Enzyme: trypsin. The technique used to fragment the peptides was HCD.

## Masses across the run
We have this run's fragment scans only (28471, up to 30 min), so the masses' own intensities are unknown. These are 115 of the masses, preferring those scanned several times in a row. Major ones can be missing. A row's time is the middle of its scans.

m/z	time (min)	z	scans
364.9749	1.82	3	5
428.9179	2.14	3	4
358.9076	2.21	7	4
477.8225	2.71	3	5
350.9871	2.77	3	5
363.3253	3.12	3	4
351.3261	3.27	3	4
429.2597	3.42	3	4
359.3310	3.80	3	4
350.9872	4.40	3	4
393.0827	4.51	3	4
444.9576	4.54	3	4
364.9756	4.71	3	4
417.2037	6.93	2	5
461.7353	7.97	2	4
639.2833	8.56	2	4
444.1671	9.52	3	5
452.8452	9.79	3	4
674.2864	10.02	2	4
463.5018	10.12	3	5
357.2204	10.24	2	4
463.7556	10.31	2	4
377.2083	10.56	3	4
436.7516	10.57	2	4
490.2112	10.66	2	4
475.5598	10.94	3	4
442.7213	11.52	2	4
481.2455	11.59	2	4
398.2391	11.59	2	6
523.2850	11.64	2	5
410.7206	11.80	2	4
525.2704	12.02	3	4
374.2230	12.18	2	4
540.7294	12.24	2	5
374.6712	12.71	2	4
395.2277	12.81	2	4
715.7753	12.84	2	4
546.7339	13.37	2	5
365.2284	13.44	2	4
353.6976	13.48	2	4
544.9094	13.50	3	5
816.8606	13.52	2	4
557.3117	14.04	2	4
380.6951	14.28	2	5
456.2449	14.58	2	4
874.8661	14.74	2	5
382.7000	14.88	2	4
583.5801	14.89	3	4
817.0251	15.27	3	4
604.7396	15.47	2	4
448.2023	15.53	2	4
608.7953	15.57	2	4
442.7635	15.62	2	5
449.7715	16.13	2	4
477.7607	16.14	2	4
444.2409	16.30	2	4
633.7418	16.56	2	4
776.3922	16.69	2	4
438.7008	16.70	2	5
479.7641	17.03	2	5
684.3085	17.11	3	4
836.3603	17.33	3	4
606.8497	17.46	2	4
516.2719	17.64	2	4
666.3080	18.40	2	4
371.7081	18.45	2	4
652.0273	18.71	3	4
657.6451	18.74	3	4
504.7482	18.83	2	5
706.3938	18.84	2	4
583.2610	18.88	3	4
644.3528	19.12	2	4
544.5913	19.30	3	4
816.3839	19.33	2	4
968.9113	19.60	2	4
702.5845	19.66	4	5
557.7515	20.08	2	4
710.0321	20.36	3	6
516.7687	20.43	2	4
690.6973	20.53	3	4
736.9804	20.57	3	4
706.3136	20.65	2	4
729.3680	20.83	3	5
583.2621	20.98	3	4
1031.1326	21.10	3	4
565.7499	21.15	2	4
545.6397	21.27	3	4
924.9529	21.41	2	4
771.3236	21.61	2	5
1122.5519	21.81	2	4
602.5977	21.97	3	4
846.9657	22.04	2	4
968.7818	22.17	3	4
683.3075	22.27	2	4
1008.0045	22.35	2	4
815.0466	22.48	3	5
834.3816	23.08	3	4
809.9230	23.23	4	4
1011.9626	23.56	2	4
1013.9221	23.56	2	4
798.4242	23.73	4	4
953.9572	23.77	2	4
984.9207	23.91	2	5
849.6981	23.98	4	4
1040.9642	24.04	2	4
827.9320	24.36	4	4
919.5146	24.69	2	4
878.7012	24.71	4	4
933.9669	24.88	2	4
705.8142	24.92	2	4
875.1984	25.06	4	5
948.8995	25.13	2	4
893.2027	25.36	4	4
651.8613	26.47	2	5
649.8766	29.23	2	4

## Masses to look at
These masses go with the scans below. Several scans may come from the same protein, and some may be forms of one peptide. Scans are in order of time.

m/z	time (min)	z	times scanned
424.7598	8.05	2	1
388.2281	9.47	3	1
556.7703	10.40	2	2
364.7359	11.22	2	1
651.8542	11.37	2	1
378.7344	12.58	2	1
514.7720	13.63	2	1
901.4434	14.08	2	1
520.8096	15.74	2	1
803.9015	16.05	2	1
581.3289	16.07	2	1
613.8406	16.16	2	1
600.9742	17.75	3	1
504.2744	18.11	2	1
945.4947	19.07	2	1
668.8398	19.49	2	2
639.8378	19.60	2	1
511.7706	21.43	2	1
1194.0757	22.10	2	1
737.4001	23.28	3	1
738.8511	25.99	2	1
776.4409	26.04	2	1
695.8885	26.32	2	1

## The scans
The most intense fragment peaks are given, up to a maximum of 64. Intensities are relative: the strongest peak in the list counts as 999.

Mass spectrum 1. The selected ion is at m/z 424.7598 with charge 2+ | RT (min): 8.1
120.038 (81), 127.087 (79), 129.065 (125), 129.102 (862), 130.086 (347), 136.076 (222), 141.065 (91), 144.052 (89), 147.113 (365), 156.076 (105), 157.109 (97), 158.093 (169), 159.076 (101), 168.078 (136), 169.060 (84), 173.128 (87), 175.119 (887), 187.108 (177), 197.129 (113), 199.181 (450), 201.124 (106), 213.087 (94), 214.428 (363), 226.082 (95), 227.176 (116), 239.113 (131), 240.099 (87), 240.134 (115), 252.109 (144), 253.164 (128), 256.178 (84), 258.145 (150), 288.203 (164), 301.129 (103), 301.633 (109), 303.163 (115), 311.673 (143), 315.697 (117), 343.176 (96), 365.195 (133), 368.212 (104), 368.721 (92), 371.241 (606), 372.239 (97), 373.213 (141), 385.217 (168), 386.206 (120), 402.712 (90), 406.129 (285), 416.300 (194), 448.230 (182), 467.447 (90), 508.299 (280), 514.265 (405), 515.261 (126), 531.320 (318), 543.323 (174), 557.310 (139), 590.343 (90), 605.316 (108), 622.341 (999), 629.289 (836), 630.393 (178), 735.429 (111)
Fragment annotation:
y1: 175.119
y3: 371.241
y4: 508.299
y5: 622.341
y5²⁺: 311.673
y6: 735.429
y6²⁺: 368.212
b2: 227.176
y1-H2O: 157.109
y1-NH3: 158.093
y2-H2O: 256.178
y5-NH3: 605.316
y5-NH3²⁺: 303.163
a2: 199.181
INH internal: 365.195
NHPV internal: 448.230
Proposed peptide: LINHPVR
Confidence: probable

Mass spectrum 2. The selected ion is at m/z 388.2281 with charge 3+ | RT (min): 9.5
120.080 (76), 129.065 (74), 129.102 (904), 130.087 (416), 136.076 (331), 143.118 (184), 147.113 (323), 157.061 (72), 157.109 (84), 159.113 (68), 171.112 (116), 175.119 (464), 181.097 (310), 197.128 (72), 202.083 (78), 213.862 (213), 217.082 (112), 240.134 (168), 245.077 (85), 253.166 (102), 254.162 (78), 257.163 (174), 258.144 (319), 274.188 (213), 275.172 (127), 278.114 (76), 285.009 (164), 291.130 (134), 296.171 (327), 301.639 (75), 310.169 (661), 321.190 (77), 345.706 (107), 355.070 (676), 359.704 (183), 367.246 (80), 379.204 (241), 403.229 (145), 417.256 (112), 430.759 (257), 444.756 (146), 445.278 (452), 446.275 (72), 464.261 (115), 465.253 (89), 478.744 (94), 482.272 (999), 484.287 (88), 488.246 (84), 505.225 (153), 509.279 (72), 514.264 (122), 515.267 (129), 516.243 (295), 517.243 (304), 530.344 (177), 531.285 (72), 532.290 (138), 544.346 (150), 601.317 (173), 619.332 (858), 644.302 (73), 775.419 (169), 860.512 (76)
Fragment annotation:
y1: 147.113
y2: 275.172
y4: 445.278
y5: 544.346
b2: 254.162
b3: 367.246
b4: 482.272
b5: 619.332
b5²⁺: 310.169
b6²⁺: 359.704
b7: 775.419
b8²⁺: 444.756
y1-H2O: 129.102
y1-NH3: 130.087
y2-H2O: 257.163
y2-NH3: 258.144
b3-H2O²⁺: 175.119
b4-H2O: 464.261
b5-H2O: 601.317
GI-CO internal: 143.118
GI internal: 171.112
Proposed peptide: RPIDHVGIQK
Confidence: secure

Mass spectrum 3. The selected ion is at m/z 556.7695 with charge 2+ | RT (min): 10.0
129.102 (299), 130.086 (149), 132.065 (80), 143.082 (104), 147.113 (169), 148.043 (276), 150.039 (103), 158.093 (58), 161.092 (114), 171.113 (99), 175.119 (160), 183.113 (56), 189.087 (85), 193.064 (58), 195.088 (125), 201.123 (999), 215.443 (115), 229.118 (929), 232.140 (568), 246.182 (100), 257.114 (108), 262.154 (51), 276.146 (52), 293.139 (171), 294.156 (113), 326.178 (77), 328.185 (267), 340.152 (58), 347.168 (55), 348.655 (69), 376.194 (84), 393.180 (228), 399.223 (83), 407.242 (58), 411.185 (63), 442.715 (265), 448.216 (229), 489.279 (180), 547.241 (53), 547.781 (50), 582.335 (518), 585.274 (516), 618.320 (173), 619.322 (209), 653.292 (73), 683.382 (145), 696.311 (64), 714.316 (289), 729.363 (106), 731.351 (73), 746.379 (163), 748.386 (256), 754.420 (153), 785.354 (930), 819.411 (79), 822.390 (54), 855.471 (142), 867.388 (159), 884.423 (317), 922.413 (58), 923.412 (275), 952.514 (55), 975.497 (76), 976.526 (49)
Fragment annotation:
y1: 175.119
y2: 232.140
y3: 347.168
y4: 448.216
y5: 585.274
y5²⁺: 293.139
y6: 714.316
y7: 785.354
y7²⁺: 393.180
y8: 884.423
y8²⁺: 442.715
b2: 229.118
b3: 328.185
b4: 399.223
y1-NH3: 158.093
y6-H2O: 696.311
y6-H2O²⁺: 348.655
y8-NH3: 867.388
a2: 201.123
VA internal: 171.113
Proposed peptide: DLVAEHTDGR
Confidence: secure

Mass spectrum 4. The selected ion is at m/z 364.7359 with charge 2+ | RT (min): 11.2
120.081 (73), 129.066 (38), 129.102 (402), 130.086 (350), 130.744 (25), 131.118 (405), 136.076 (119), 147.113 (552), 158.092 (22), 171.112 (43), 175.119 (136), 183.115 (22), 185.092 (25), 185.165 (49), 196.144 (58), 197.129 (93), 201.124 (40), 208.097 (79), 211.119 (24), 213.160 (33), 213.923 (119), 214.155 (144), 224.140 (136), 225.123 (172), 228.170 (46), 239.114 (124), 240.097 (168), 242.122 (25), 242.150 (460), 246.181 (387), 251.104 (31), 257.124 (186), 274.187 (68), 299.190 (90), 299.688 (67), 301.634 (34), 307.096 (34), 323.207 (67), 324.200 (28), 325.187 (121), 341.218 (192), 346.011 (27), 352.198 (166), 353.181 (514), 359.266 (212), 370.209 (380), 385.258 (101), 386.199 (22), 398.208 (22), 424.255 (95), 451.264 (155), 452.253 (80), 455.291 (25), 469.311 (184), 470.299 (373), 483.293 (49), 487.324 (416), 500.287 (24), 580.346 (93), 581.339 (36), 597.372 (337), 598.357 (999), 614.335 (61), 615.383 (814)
Fragment annotation:
y1: 147.113
y2: 246.181
y3: 359.266
y4: 487.324
y6: 615.383
b2: 171.112
b3: 242.150
b4: 370.209
b5: 483.293
y1-H2O: 129.102
y1-NH3: 130.086
y2-H2O: 228.170
y4-H2O: 469.311
y4-NH3: 470.299
y6-NH3: 598.357
b3-H2O: 224.140
b4-H2O: 352.198
b4-NH3: 353.181
a3: 214.155
GA internal: 129.066
LV-CO internal: 185.165
LV internal: 213.160
GAQ internal: 257.124
QLV internal: 341.218
Proposed peptide: LGAQLVK
Confidence: secure

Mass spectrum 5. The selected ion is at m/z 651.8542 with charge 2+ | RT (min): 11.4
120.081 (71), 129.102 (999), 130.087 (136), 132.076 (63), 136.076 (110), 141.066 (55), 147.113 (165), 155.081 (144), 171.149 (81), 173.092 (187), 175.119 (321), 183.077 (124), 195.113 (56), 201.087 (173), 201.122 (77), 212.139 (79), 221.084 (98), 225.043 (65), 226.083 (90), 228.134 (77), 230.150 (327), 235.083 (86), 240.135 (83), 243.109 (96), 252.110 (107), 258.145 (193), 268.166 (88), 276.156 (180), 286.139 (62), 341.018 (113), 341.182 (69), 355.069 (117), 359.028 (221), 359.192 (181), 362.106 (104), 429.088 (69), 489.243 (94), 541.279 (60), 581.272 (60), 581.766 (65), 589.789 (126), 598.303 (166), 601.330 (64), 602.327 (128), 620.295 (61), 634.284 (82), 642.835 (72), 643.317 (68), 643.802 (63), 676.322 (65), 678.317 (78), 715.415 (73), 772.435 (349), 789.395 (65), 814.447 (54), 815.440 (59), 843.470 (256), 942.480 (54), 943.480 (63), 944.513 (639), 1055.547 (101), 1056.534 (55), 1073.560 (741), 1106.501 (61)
Fragment annotation:
y1: 175.119
y4: 489.243
y5: 602.327
y6: 715.415
y7: 772.435
y8: 843.470
y9: 944.513
y10: 1073.560
y11²⁺: 601.330
b2: 230.150
b3: 359.192
y10-H2O: 1055.547
y10-NH3: 1056.534
b2-H2O: 212.139
b3-H2O: 341.182
b6-NH3²⁺: 286.139
Proposed peptide: TKETAGLINAER
Confidence: secure

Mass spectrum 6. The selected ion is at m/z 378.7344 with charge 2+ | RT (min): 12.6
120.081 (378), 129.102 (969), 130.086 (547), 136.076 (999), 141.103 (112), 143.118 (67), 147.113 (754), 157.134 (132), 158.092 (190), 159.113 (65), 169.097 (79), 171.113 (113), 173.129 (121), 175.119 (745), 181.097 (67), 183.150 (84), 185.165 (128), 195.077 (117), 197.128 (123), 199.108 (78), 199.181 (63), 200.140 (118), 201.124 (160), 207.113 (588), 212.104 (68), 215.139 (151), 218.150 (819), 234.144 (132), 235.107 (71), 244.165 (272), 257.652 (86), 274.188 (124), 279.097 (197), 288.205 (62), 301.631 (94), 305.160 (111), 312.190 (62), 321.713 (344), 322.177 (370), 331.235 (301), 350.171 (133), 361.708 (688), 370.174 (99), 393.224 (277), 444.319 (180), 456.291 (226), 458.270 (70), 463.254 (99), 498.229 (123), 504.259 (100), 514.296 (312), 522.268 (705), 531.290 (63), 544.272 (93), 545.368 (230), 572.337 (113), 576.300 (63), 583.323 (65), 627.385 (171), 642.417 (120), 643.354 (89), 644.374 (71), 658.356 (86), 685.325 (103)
Fragment annotation:
y1: 147.113
y2: 218.150
y3: 331.235
y4: 444.319
y5: 545.368
y6: 642.417
y6²⁺: 321.713
b2: 212.104
y1-H2O: 129.102
y1-NH3: 130.086
y2-H2O: 200.140
y2-NH3: 201.124
b2-NH3: 195.077
PTL internal: 312.190
Proposed peptide: NPTLLAK
Confidence: probable

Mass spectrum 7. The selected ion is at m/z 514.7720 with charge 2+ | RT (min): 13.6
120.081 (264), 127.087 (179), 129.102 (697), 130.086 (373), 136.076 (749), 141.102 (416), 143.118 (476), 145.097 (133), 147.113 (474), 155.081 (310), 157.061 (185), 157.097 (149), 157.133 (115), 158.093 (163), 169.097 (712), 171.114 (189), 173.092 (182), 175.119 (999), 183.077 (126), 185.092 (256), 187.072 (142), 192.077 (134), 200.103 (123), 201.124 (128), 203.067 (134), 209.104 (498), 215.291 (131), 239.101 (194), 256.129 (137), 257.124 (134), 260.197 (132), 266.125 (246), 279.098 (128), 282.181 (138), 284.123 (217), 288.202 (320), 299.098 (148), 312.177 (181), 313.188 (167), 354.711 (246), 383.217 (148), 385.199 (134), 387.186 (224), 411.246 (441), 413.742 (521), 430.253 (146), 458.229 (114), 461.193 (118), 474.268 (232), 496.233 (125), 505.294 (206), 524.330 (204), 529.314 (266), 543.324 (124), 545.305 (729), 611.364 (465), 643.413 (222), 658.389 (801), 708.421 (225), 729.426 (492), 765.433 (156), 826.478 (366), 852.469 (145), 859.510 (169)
Fragment annotation:
y1: 175.119
y4: 474.268
y5: 545.305
y6: 658.389
y7: 729.426
y8: 826.478
y8²⁺: 413.742
b2: 203.067
y1-NH3: 158.093
PAI internal: 282.181
DPA internal: 284.123
Proposed peptide: SDPAIAEAVR
Confidence: secure

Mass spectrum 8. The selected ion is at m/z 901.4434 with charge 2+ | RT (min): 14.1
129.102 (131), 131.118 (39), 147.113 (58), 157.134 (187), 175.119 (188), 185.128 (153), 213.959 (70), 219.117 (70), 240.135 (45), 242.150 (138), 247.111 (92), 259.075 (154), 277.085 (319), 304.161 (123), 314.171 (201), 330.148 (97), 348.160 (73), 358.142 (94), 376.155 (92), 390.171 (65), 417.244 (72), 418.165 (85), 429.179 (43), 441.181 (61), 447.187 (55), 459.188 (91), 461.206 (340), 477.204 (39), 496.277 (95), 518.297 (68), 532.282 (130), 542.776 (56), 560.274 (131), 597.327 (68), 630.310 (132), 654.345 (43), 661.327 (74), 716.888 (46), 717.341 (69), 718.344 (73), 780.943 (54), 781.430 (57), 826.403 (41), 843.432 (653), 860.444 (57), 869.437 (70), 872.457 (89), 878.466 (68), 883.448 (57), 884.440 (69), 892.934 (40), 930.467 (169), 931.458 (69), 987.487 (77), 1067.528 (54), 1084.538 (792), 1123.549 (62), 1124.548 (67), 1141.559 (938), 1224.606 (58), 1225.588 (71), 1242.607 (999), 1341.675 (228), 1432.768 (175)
Fragment annotation:
y1: 175.119
y2: 304.161
y3: 417.244
y4: 518.297
y7: 843.432
y8: 930.467
y9: 987.487
y10: 1084.538
y10²⁺: 542.776
y11: 1141.559
y12: 1242.607
y13: 1341.675
b2: 185.128
b3: 314.171
b4: 461.206
b5: 560.274
b6: 661.327
b7: 718.344
y7-NH3: 826.403
y11-H2O: 1123.549
y12-H2O: 1224.606
y12-NH3: 1225.588
b5-CH4SO: 496.277
b6-CH4SO: 597.327
b7-CH4SO: 654.345
a2: 157.134
a5: 532.282
precursor-CH4SO²⁺: 869.437
precursor-NH3²⁺: 892.934
M[Oxidation]V-CO internal: 219.117
M[Oxidation]V internal: 247.111
EM[Oxidation]-H2O internal: 259.075
EM[Oxidation] internal: 277.085
M[Oxidation]VT-H2O internal: 330.148
M[Oxidation]VT internal: 348.160
EM[Oxidation]V-H2O internal: 358.142
EM[Oxidation]V internal: 376.155
IEM[Oxidation] internal: 390.171
EM[Oxidation]VT internal: 477.204
y11-H2O+i: 1124.548
Proposed peptide: AIEM[Oxidation]VTGPGSPNNTIER
Confidence: secure

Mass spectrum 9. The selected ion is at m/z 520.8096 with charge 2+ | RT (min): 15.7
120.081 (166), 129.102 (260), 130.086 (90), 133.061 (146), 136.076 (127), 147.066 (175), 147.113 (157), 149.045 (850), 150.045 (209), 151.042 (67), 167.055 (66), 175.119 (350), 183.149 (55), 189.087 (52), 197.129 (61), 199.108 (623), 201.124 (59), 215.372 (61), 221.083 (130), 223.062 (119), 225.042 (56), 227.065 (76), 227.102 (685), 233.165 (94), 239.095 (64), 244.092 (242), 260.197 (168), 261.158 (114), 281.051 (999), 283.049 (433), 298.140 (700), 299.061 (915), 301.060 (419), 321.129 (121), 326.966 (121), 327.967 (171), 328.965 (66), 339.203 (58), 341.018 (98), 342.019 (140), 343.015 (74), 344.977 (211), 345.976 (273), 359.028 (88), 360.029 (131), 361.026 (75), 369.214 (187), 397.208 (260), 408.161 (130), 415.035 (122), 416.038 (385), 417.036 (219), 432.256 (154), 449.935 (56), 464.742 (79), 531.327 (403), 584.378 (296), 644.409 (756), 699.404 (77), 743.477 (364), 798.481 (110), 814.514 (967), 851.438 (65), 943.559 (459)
Fragment annotation:
y1: 175.119
y4: 432.256
y5: 531.327
y6: 644.409
y7: 743.477
y8: 814.514
y9: 943.559
b2: 227.102
b3: 298.140
b4: 397.208
a2: 199.108
a4: 369.214
Proposed peptide: PEAVIVSAVR
Confidence: secure

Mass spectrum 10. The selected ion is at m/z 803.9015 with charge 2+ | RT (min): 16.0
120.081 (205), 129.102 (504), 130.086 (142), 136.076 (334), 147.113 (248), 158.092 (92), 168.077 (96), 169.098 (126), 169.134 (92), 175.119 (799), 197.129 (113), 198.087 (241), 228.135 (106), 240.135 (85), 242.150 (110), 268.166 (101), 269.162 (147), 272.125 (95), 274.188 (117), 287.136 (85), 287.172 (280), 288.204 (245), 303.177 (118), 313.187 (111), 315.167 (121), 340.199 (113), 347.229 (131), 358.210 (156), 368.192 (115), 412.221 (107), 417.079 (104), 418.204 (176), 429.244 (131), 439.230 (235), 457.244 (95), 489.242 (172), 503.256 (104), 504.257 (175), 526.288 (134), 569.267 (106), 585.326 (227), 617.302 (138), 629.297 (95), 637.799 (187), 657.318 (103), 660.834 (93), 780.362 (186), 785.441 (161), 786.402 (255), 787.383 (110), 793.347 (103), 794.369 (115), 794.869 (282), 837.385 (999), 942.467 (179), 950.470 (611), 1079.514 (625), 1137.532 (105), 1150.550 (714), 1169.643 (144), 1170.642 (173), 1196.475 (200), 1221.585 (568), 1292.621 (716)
Fragment annotation:
y1: 175.119
y4: 418.204
y5: 489.242
y6: 617.302
y7: 780.362
y8: 837.385
y9: 950.470
y10: 1079.514
y11: 1150.550
y12: 1221.585
y13: 1292.621
b4: 315.167
b6: 457.244
b8: 657.318
y1-NH3: 158.092
b3-H2O: 198.087
b5-H2O: 368.192
b6-H2O: 439.230
a4: 287.172
a6: 429.244
GVA internal: 228.135
VAA internal: 242.150
AAE internal: 272.125
VAAA internal: 313.187
immonium Y: 136.076
Proposed peptide: GTGVAAAELGYQAGADR
Confidence: probable

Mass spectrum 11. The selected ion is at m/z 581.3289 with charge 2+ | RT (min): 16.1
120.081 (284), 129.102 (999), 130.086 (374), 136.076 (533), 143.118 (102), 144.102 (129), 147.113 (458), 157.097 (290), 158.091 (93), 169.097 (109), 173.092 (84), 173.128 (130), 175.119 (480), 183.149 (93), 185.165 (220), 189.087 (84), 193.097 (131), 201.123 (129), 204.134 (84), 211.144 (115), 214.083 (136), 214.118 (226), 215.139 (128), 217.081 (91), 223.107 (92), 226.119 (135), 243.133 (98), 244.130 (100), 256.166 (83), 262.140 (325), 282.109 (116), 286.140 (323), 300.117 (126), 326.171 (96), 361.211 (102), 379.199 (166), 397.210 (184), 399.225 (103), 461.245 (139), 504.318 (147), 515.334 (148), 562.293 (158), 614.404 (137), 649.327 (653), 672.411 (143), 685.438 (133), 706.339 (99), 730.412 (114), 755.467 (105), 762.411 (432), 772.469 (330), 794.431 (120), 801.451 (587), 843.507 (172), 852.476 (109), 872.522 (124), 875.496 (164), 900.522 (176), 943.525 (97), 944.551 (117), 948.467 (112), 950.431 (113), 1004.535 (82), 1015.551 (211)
Fragment annotation:
y1: 147.113
y2: 204.134
y7: 755.467
b2: 244.130
b6: 730.412
b9: 1015.551
y1-H2O: 129.102
y1-NH3: 130.086
y8-H2O: 900.522
b2-H2O: 226.119
a3: 379.199
immonium Y: 136.076
Proposed peptide: KDYPLIEVGK
Confidence: favoured

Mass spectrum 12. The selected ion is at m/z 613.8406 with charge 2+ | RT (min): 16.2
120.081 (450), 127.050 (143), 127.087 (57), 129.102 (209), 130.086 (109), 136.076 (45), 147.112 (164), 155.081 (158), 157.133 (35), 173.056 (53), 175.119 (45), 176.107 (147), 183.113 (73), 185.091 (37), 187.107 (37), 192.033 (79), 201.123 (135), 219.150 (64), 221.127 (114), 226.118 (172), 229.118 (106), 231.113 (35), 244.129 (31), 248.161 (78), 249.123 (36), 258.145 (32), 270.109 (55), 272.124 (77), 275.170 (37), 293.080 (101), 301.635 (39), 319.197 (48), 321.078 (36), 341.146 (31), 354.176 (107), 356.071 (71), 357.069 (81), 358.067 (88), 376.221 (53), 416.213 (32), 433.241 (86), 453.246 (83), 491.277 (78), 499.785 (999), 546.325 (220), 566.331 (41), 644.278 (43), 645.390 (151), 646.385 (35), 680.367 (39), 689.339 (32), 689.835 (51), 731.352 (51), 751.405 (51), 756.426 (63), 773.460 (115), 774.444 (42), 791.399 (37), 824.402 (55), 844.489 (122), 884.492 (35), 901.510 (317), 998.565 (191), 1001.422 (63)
Fragment annotation:
y1: 147.112
y2: 248.161
y3: 319.197
y4: 433.241
y5: 546.325
y6: 645.390
y8: 844.489
y9: 901.510
y10: 998.565
y10²⁺: 499.785
b2: 229.118
y1-H2O: 129.102
y1-NH3: 130.086
y4-NH3: 416.213
y7-NH3: 756.426
y9-NH3: 884.492
y10-NH3²⁺: 491.277
a2: 201.123
PG-CO internal: 127.087
PG internal: 155.081
PGA internal: 226.118
DPG internal: 270.109
DPGA internal: 341.146
PGAQ internal: 354.176
PGAQV internal: 453.246
PGAQVL internal: 566.331
Proposed peptide: IDPGAQVLNATK
Confidence: secure

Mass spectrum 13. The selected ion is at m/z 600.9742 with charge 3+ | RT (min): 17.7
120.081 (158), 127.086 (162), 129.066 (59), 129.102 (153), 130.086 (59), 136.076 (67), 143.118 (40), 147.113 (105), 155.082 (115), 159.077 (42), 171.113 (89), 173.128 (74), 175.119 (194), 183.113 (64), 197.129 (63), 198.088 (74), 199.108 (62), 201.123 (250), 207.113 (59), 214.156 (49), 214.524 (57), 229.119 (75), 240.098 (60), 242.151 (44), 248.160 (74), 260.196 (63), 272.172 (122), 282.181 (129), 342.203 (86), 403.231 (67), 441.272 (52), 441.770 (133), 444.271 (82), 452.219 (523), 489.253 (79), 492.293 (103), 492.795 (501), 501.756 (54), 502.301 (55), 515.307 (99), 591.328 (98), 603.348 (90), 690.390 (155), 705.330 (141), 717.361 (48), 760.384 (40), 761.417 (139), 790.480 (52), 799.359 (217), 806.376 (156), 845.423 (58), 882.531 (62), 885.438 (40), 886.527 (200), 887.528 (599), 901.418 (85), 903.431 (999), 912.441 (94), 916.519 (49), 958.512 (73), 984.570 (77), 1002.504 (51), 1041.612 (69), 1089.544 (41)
Fragment annotation:
y1: 175.119
y3: 403.231
y4: 502.301
y5: 603.348
y7: 761.417
b2: 229.119
b7: 799.359
b8: 912.441
a2: 201.123
Proposed peptide: DLDRPSDLQASTVLDR
Confidence: secure

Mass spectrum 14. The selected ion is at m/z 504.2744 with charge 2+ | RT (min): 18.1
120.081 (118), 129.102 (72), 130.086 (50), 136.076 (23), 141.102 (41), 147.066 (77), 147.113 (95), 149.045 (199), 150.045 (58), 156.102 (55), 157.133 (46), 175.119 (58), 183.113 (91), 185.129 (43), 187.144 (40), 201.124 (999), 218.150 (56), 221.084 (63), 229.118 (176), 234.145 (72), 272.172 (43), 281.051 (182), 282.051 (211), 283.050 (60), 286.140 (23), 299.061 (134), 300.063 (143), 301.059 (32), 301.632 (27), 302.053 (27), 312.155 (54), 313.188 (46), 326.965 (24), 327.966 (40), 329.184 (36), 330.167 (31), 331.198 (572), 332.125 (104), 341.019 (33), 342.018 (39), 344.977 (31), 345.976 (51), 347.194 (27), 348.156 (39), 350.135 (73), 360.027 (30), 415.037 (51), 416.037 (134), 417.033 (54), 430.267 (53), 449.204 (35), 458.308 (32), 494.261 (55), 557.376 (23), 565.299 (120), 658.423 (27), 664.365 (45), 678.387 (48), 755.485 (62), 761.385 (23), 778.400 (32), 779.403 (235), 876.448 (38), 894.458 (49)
Fragment annotation:
y1: 147.113
y2: 218.150
y3: 347.194
y4: 494.261
y5: 565.299
y6: 678.387
y8: 894.458
b2: 229.118
b3: 330.167
y1-H2O: 129.102
y1-NH3: 130.086
y3-H2O: 329.184
y8-H2O: 876.448
b3-H2O: 312.155
a2: 201.124
AFE internal: 348.156
immonium F: 120.081
Proposed peptide: LDTLAFEAK
Confidence: secure

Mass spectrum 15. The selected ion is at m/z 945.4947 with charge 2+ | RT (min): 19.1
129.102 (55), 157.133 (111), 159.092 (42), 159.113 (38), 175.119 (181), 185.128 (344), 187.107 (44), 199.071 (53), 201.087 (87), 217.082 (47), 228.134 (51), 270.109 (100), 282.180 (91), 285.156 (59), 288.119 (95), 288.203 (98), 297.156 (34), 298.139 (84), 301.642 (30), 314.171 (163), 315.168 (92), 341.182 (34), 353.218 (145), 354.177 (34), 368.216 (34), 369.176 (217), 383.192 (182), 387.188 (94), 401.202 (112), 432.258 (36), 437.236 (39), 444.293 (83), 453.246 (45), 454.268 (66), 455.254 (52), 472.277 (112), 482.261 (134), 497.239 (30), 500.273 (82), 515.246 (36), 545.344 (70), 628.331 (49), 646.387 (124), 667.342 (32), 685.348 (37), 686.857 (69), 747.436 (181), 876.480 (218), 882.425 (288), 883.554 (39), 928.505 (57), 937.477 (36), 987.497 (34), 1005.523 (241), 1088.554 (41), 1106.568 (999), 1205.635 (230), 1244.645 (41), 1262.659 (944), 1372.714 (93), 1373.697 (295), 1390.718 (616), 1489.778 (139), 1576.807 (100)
Fragment annotation:
y1: 175.119
y2: 288.203
y4: 444.293
y5: 545.344
y6: 646.387
y7: 747.436
y8: 876.480
y9: 1005.523
y10: 1106.568
y11: 1205.635
y12: 1262.659
y13: 1390.718
y14: 1489.778
y15: 1576.807
b2: 185.128
b3: 314.171
b4: 401.202
b5: 500.273
b6: 628.331
b7: 685.348
y10-H2O: 1088.554
y12-H2O: 1244.645
y13-H2O: 1372.714
y13-NH3: 1373.697
y13-H2O²⁺: 686.857
b4-H2O: 383.192
b5-H2O: 482.261
b7-H2O: 667.342
a2: 157.133
a5: 472.277
SV-CO internal: 159.113
SV internal: 187.107
ES-H2O internal: 199.071
AE internal: 201.087
ES internal: 217.082
VQ internal: 228.134
AES-H2O internal: 270.109
VQG internal: 285.156
AES internal: 288.119
SVQ-H2O internal: 297.156
SVQ internal: 315.168
AESV internal: 387.188
Proposed peptide: IAESVQGVTEETTTGVLR
Confidence: secure

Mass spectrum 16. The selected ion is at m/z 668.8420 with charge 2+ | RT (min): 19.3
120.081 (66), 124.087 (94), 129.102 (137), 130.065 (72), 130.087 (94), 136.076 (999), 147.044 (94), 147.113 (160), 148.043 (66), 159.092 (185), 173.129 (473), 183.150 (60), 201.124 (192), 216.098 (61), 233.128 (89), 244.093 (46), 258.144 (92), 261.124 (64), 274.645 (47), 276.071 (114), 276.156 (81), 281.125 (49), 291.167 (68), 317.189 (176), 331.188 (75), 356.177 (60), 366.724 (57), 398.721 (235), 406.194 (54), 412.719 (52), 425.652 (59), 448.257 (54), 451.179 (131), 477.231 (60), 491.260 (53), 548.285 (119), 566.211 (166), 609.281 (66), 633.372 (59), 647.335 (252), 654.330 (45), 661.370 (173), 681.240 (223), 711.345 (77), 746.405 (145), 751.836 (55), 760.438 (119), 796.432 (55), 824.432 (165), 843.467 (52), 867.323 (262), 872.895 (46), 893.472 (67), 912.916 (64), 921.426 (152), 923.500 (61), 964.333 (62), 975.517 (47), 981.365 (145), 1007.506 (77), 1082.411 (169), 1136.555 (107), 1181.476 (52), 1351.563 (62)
Fragment annotation:
y1: 147.113
y3: 291.167
y4: 406.194
y5: 477.231
y7: 647.335
y8: 746.405
y9: 893.472
y10: 1007.506
y11: 1136.555
b2: 201.124
y1-H2O: 129.102
y1-NH3: 130.087
a2: 173.129
ADG internal: 244.093
immonium F: 120.081
Proposed peptide: TVENFVGLADGSK
Confidence: secure

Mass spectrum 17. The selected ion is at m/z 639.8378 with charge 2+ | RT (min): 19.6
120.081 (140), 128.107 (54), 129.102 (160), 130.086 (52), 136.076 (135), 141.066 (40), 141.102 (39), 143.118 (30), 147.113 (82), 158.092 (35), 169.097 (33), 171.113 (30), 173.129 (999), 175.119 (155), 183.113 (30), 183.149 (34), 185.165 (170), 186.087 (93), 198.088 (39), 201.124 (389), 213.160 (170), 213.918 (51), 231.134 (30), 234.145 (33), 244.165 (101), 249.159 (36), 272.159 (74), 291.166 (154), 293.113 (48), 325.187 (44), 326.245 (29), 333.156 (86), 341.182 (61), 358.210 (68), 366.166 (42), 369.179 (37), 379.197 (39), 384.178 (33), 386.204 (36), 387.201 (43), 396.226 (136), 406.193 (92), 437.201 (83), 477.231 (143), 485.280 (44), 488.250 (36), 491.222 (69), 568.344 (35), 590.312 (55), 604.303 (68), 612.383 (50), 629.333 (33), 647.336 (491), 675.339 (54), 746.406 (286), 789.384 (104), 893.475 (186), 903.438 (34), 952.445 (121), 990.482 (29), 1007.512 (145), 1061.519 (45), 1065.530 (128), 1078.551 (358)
Fragment annotation:
y1: 147.113
y2: 234.145
y3: 291.166
y4: 406.193
y5: 477.231
y6: 590.312
y7: 647.336
y8: 746.406
y9: 893.475
y10: 1007.512
y11: 1078.551
b2: 201.124
b3: 272.159
b4: 386.204
y1-H2O: 129.102
y1-NH3: 130.086
y7-H2O: 629.333
y10-NH3: 990.482
y11-NH3: 1061.519
b2-H2O: 183.113
b4-NH3: 369.179
a2: 173.129
a3: 244.165
a4: 358.210
VA-CO internal: 143.118
AN-CO internal: 158.092
VA internal: 171.113
AN internal: 186.087
ANF internal: 333.156
immonium F: 120.081
Proposed peptide: TVANFVGLADGSK
Confidence: favoured

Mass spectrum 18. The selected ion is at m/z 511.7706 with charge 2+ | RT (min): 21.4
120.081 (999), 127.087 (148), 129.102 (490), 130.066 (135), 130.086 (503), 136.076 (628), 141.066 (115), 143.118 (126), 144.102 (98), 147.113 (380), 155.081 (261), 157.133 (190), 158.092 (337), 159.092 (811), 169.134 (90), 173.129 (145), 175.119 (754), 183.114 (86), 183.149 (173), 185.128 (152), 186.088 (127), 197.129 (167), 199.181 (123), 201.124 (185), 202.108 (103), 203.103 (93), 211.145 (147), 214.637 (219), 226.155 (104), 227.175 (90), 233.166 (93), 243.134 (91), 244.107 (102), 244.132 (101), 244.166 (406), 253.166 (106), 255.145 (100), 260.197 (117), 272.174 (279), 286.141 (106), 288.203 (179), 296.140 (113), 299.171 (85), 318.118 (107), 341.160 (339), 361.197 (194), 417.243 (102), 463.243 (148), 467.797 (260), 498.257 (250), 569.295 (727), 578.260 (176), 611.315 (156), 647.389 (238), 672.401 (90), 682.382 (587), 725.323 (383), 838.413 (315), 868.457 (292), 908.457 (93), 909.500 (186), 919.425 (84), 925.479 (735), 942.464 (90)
Fragment annotation:
y1: 175.119
y2: 361.197
y3: 498.257
y4: 569.295
y5: 682.382
y6: 868.457
y7: 925.479
y7²⁺: 463.243
b2: 155.081
b3: 341.160
y1-NH3: 158.092
y7-NH3: 908.457
a2: 127.087
immonium W: 159.092
Proposed peptide: PGWIAHWR
Confidence: secure

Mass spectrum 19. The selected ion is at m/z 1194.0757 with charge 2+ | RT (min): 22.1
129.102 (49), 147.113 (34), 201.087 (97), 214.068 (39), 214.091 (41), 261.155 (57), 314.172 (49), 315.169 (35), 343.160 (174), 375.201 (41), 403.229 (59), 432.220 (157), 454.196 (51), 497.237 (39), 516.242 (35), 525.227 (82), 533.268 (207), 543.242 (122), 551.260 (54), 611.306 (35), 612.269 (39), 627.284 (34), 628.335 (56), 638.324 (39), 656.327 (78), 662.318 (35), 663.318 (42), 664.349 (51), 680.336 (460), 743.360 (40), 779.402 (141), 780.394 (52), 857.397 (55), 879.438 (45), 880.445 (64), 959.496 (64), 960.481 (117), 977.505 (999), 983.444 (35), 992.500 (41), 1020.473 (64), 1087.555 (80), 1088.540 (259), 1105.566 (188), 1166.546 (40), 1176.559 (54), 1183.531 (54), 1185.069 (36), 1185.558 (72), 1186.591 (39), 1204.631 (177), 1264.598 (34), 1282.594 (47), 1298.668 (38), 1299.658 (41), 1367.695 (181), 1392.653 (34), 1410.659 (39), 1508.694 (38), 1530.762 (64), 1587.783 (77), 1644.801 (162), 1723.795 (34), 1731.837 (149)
Fragment annotation:
y1: 147.113
y2: 261.155
y3: 375.201
y4: 432.220
y5: 533.268
y6: 680.336
y7: 779.402
y8: 880.445
y9: 977.505
y10: 1105.566
y11: 1204.631
y12: 1367.695
y13: 1530.762
y14: 1587.783
y15: 1644.801
y16: 1731.837
b2: 201.087
b3: 314.172
b6: 543.242
b7: 656.327
b8: 743.360
b10: 857.397
b11: 1020.473
b12: 1183.531
b13: 1282.594
b14: 1410.659
y1-H2O: 129.102
y5-NH3: 516.242
y6-H2O: 662.318
y6-NH3: 663.318
y9-H2O: 959.496
y9-NH3: 960.481
y10-H2O: 1087.555
y10-NH3: 1088.540
b6-H2O: 525.227
b7-H2O: 638.324
b13-H2O: 1264.598
b14-H2O: 1392.653
a7: 628.335
precursor-H2O²⁺: 1185.069
precursor-NH3²⁺: 1185.558
LSGG internal: 315.169
LGGD internal: 343.160
Proposed peptide: AELGGDLSGGYYVQPTVFTGNNK
Confidence: secure

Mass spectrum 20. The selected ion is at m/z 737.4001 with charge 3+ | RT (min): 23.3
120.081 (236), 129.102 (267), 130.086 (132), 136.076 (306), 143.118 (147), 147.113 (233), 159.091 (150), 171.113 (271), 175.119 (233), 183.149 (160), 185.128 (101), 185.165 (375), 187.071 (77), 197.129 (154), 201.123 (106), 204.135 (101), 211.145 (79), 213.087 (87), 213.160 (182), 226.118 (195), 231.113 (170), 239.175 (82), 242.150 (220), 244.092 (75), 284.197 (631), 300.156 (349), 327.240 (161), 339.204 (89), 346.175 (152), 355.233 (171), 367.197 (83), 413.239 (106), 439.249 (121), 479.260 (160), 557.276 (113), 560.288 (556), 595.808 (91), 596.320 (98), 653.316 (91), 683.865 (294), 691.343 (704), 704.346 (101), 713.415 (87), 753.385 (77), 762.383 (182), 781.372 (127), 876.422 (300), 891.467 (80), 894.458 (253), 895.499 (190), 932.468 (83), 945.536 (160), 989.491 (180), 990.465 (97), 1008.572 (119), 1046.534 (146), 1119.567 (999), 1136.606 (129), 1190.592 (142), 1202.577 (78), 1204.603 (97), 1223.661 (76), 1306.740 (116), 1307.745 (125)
Fragment annotation:
y1: 175.119
y5: 557.276
y6: 704.346
y8: 932.468
y9: 989.491
y12: 1202.577
b8: 895.499
b9: 1008.572
b2-NH3²⁺: 120.081
b8-H2O²⁺: 439.249
Proposed peptide: VRPEQLTALAAAGDLFGTSHR
Confidence: probable

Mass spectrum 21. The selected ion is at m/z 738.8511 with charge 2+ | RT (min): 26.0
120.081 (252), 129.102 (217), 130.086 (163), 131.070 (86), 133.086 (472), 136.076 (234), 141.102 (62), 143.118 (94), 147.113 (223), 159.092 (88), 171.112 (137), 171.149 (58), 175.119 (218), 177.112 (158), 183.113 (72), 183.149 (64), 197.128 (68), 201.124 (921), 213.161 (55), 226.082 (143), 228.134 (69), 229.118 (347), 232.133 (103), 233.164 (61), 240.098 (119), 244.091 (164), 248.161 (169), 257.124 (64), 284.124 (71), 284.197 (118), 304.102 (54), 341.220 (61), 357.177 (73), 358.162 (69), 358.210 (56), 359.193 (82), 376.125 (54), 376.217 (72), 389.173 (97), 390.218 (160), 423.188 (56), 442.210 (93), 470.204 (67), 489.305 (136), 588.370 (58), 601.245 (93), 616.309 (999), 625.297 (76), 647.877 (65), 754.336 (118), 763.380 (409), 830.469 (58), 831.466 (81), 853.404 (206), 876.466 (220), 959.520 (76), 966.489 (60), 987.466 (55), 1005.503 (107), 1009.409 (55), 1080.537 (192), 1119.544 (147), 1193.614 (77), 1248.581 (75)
Fragment annotation:
y1: 147.113
y3: 390.218
y5: 616.309
y6: 763.380
y7: 876.466
y8: 1005.503
y9: 1119.544
y10: 1248.581
b2: 229.118
b3: 358.162
b5: 601.245
y1-H2O: 129.102
y1-NH3: 130.086
a2: 201.124
EN-H2O internal: 226.082
EN internal: 244.091
PEG internal: 284.124
LEN internal: 357.177
LFP internal: 358.210
PEGW internal: 470.204
immonium F: 120.081
immonium W: 159.092
Proposed peptide: DLENELFPEGWK
Confidence: secure

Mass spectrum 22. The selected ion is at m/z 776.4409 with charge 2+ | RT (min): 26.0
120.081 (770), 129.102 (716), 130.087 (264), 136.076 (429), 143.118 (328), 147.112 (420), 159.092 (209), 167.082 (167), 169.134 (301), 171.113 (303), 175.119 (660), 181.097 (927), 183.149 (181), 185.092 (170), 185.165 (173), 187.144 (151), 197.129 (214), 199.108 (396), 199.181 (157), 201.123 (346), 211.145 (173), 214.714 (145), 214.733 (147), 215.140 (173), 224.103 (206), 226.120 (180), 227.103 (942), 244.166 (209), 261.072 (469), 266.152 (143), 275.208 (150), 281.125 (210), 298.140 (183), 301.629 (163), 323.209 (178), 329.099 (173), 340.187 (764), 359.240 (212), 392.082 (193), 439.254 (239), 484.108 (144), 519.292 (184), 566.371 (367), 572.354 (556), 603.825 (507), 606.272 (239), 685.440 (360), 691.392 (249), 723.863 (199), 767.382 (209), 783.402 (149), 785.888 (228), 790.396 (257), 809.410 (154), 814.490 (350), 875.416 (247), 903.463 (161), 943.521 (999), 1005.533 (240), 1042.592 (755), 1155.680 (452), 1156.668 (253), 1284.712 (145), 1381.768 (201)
Fragment annotation:
y1: 175.119
y3: 359.240
y6: 572.354
y7: 685.440
y8: 814.490
y9: 943.521
y10: 1042.592
y11: 1155.680
y12: 1284.712
y13: 1381.768
y13²⁺: 691.392
b2: 171.113
a2: 143.118
PEL internal: 340.187
VPEL internal: 439.254
Proposed peptide: AVPELVEELGGVAIR
Confidence: secure

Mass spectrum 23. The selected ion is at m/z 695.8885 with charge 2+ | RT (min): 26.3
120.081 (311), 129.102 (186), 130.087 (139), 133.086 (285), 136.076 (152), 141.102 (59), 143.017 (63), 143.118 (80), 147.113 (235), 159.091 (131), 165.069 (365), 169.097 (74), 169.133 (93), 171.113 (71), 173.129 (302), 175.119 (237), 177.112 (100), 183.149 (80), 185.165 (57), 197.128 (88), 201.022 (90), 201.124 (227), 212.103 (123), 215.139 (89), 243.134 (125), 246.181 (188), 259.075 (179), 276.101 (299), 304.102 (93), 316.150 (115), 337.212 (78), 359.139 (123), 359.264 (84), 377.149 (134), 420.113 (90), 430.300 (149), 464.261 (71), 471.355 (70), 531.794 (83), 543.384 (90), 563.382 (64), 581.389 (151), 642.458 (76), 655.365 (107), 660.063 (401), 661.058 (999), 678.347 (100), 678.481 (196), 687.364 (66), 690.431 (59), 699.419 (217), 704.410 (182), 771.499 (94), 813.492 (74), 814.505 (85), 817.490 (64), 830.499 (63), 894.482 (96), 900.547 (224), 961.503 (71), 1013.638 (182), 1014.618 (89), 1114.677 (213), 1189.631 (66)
Fragment annotation:
y1: 147.113
y2: 246.181
y3: 359.264
y4: 430.300
y5: 543.384
y6: 642.458
y7: 771.499
y8: 900.547
y9: 1013.638
y10: 1114.677
b2: 276.101
b3: 377.149
y1-H2O: 129.102
y1-NH3: 130.087
b2-CH4SO: 212.103
b2-NH3: 259.075
b3-H2O: 359.139
Proposed peptide: M[Oxidation]QTLEEVLALVK picked at isotope +1
Confidence: secure

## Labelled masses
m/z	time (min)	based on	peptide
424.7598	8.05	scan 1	LINHPVR
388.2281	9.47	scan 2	RPIDHVGIQK
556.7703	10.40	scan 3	DLVAEHTDGR
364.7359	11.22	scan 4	LGAQLVK
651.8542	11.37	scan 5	TKETAGLINAER
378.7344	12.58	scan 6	NPTLLAK
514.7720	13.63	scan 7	SDPAIAEAVR
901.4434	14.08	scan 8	AIEM[Oxidation]VTGPGSPNNTIER
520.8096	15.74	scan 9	PEAVIVSAVR
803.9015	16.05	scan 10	GTGVAAAELGYQAGADR
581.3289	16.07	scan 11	KDYPLIEVGK (uncertain)
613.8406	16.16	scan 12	IDPGAQVLNATK
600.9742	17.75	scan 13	DLDRPSDLQASTVLDR
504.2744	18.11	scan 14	LDTLAFEAK
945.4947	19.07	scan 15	IAESVQGVTEETTTGVLR
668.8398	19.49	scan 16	TVENFVGLADGSK
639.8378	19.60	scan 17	TVANFVGLADGSK (uncertain)
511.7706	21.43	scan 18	PGWIAHWR
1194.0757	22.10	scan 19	AELGGDLSGGYYVQPTVFTGNNK
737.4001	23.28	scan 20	VRPEQLTALAAAGDLFGTSHR
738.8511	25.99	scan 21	DLENELFPEGWK
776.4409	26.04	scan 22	AVPELVEELGGVAIR
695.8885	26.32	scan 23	M[Oxidation]QTLEEVLALVK picked at isotope +1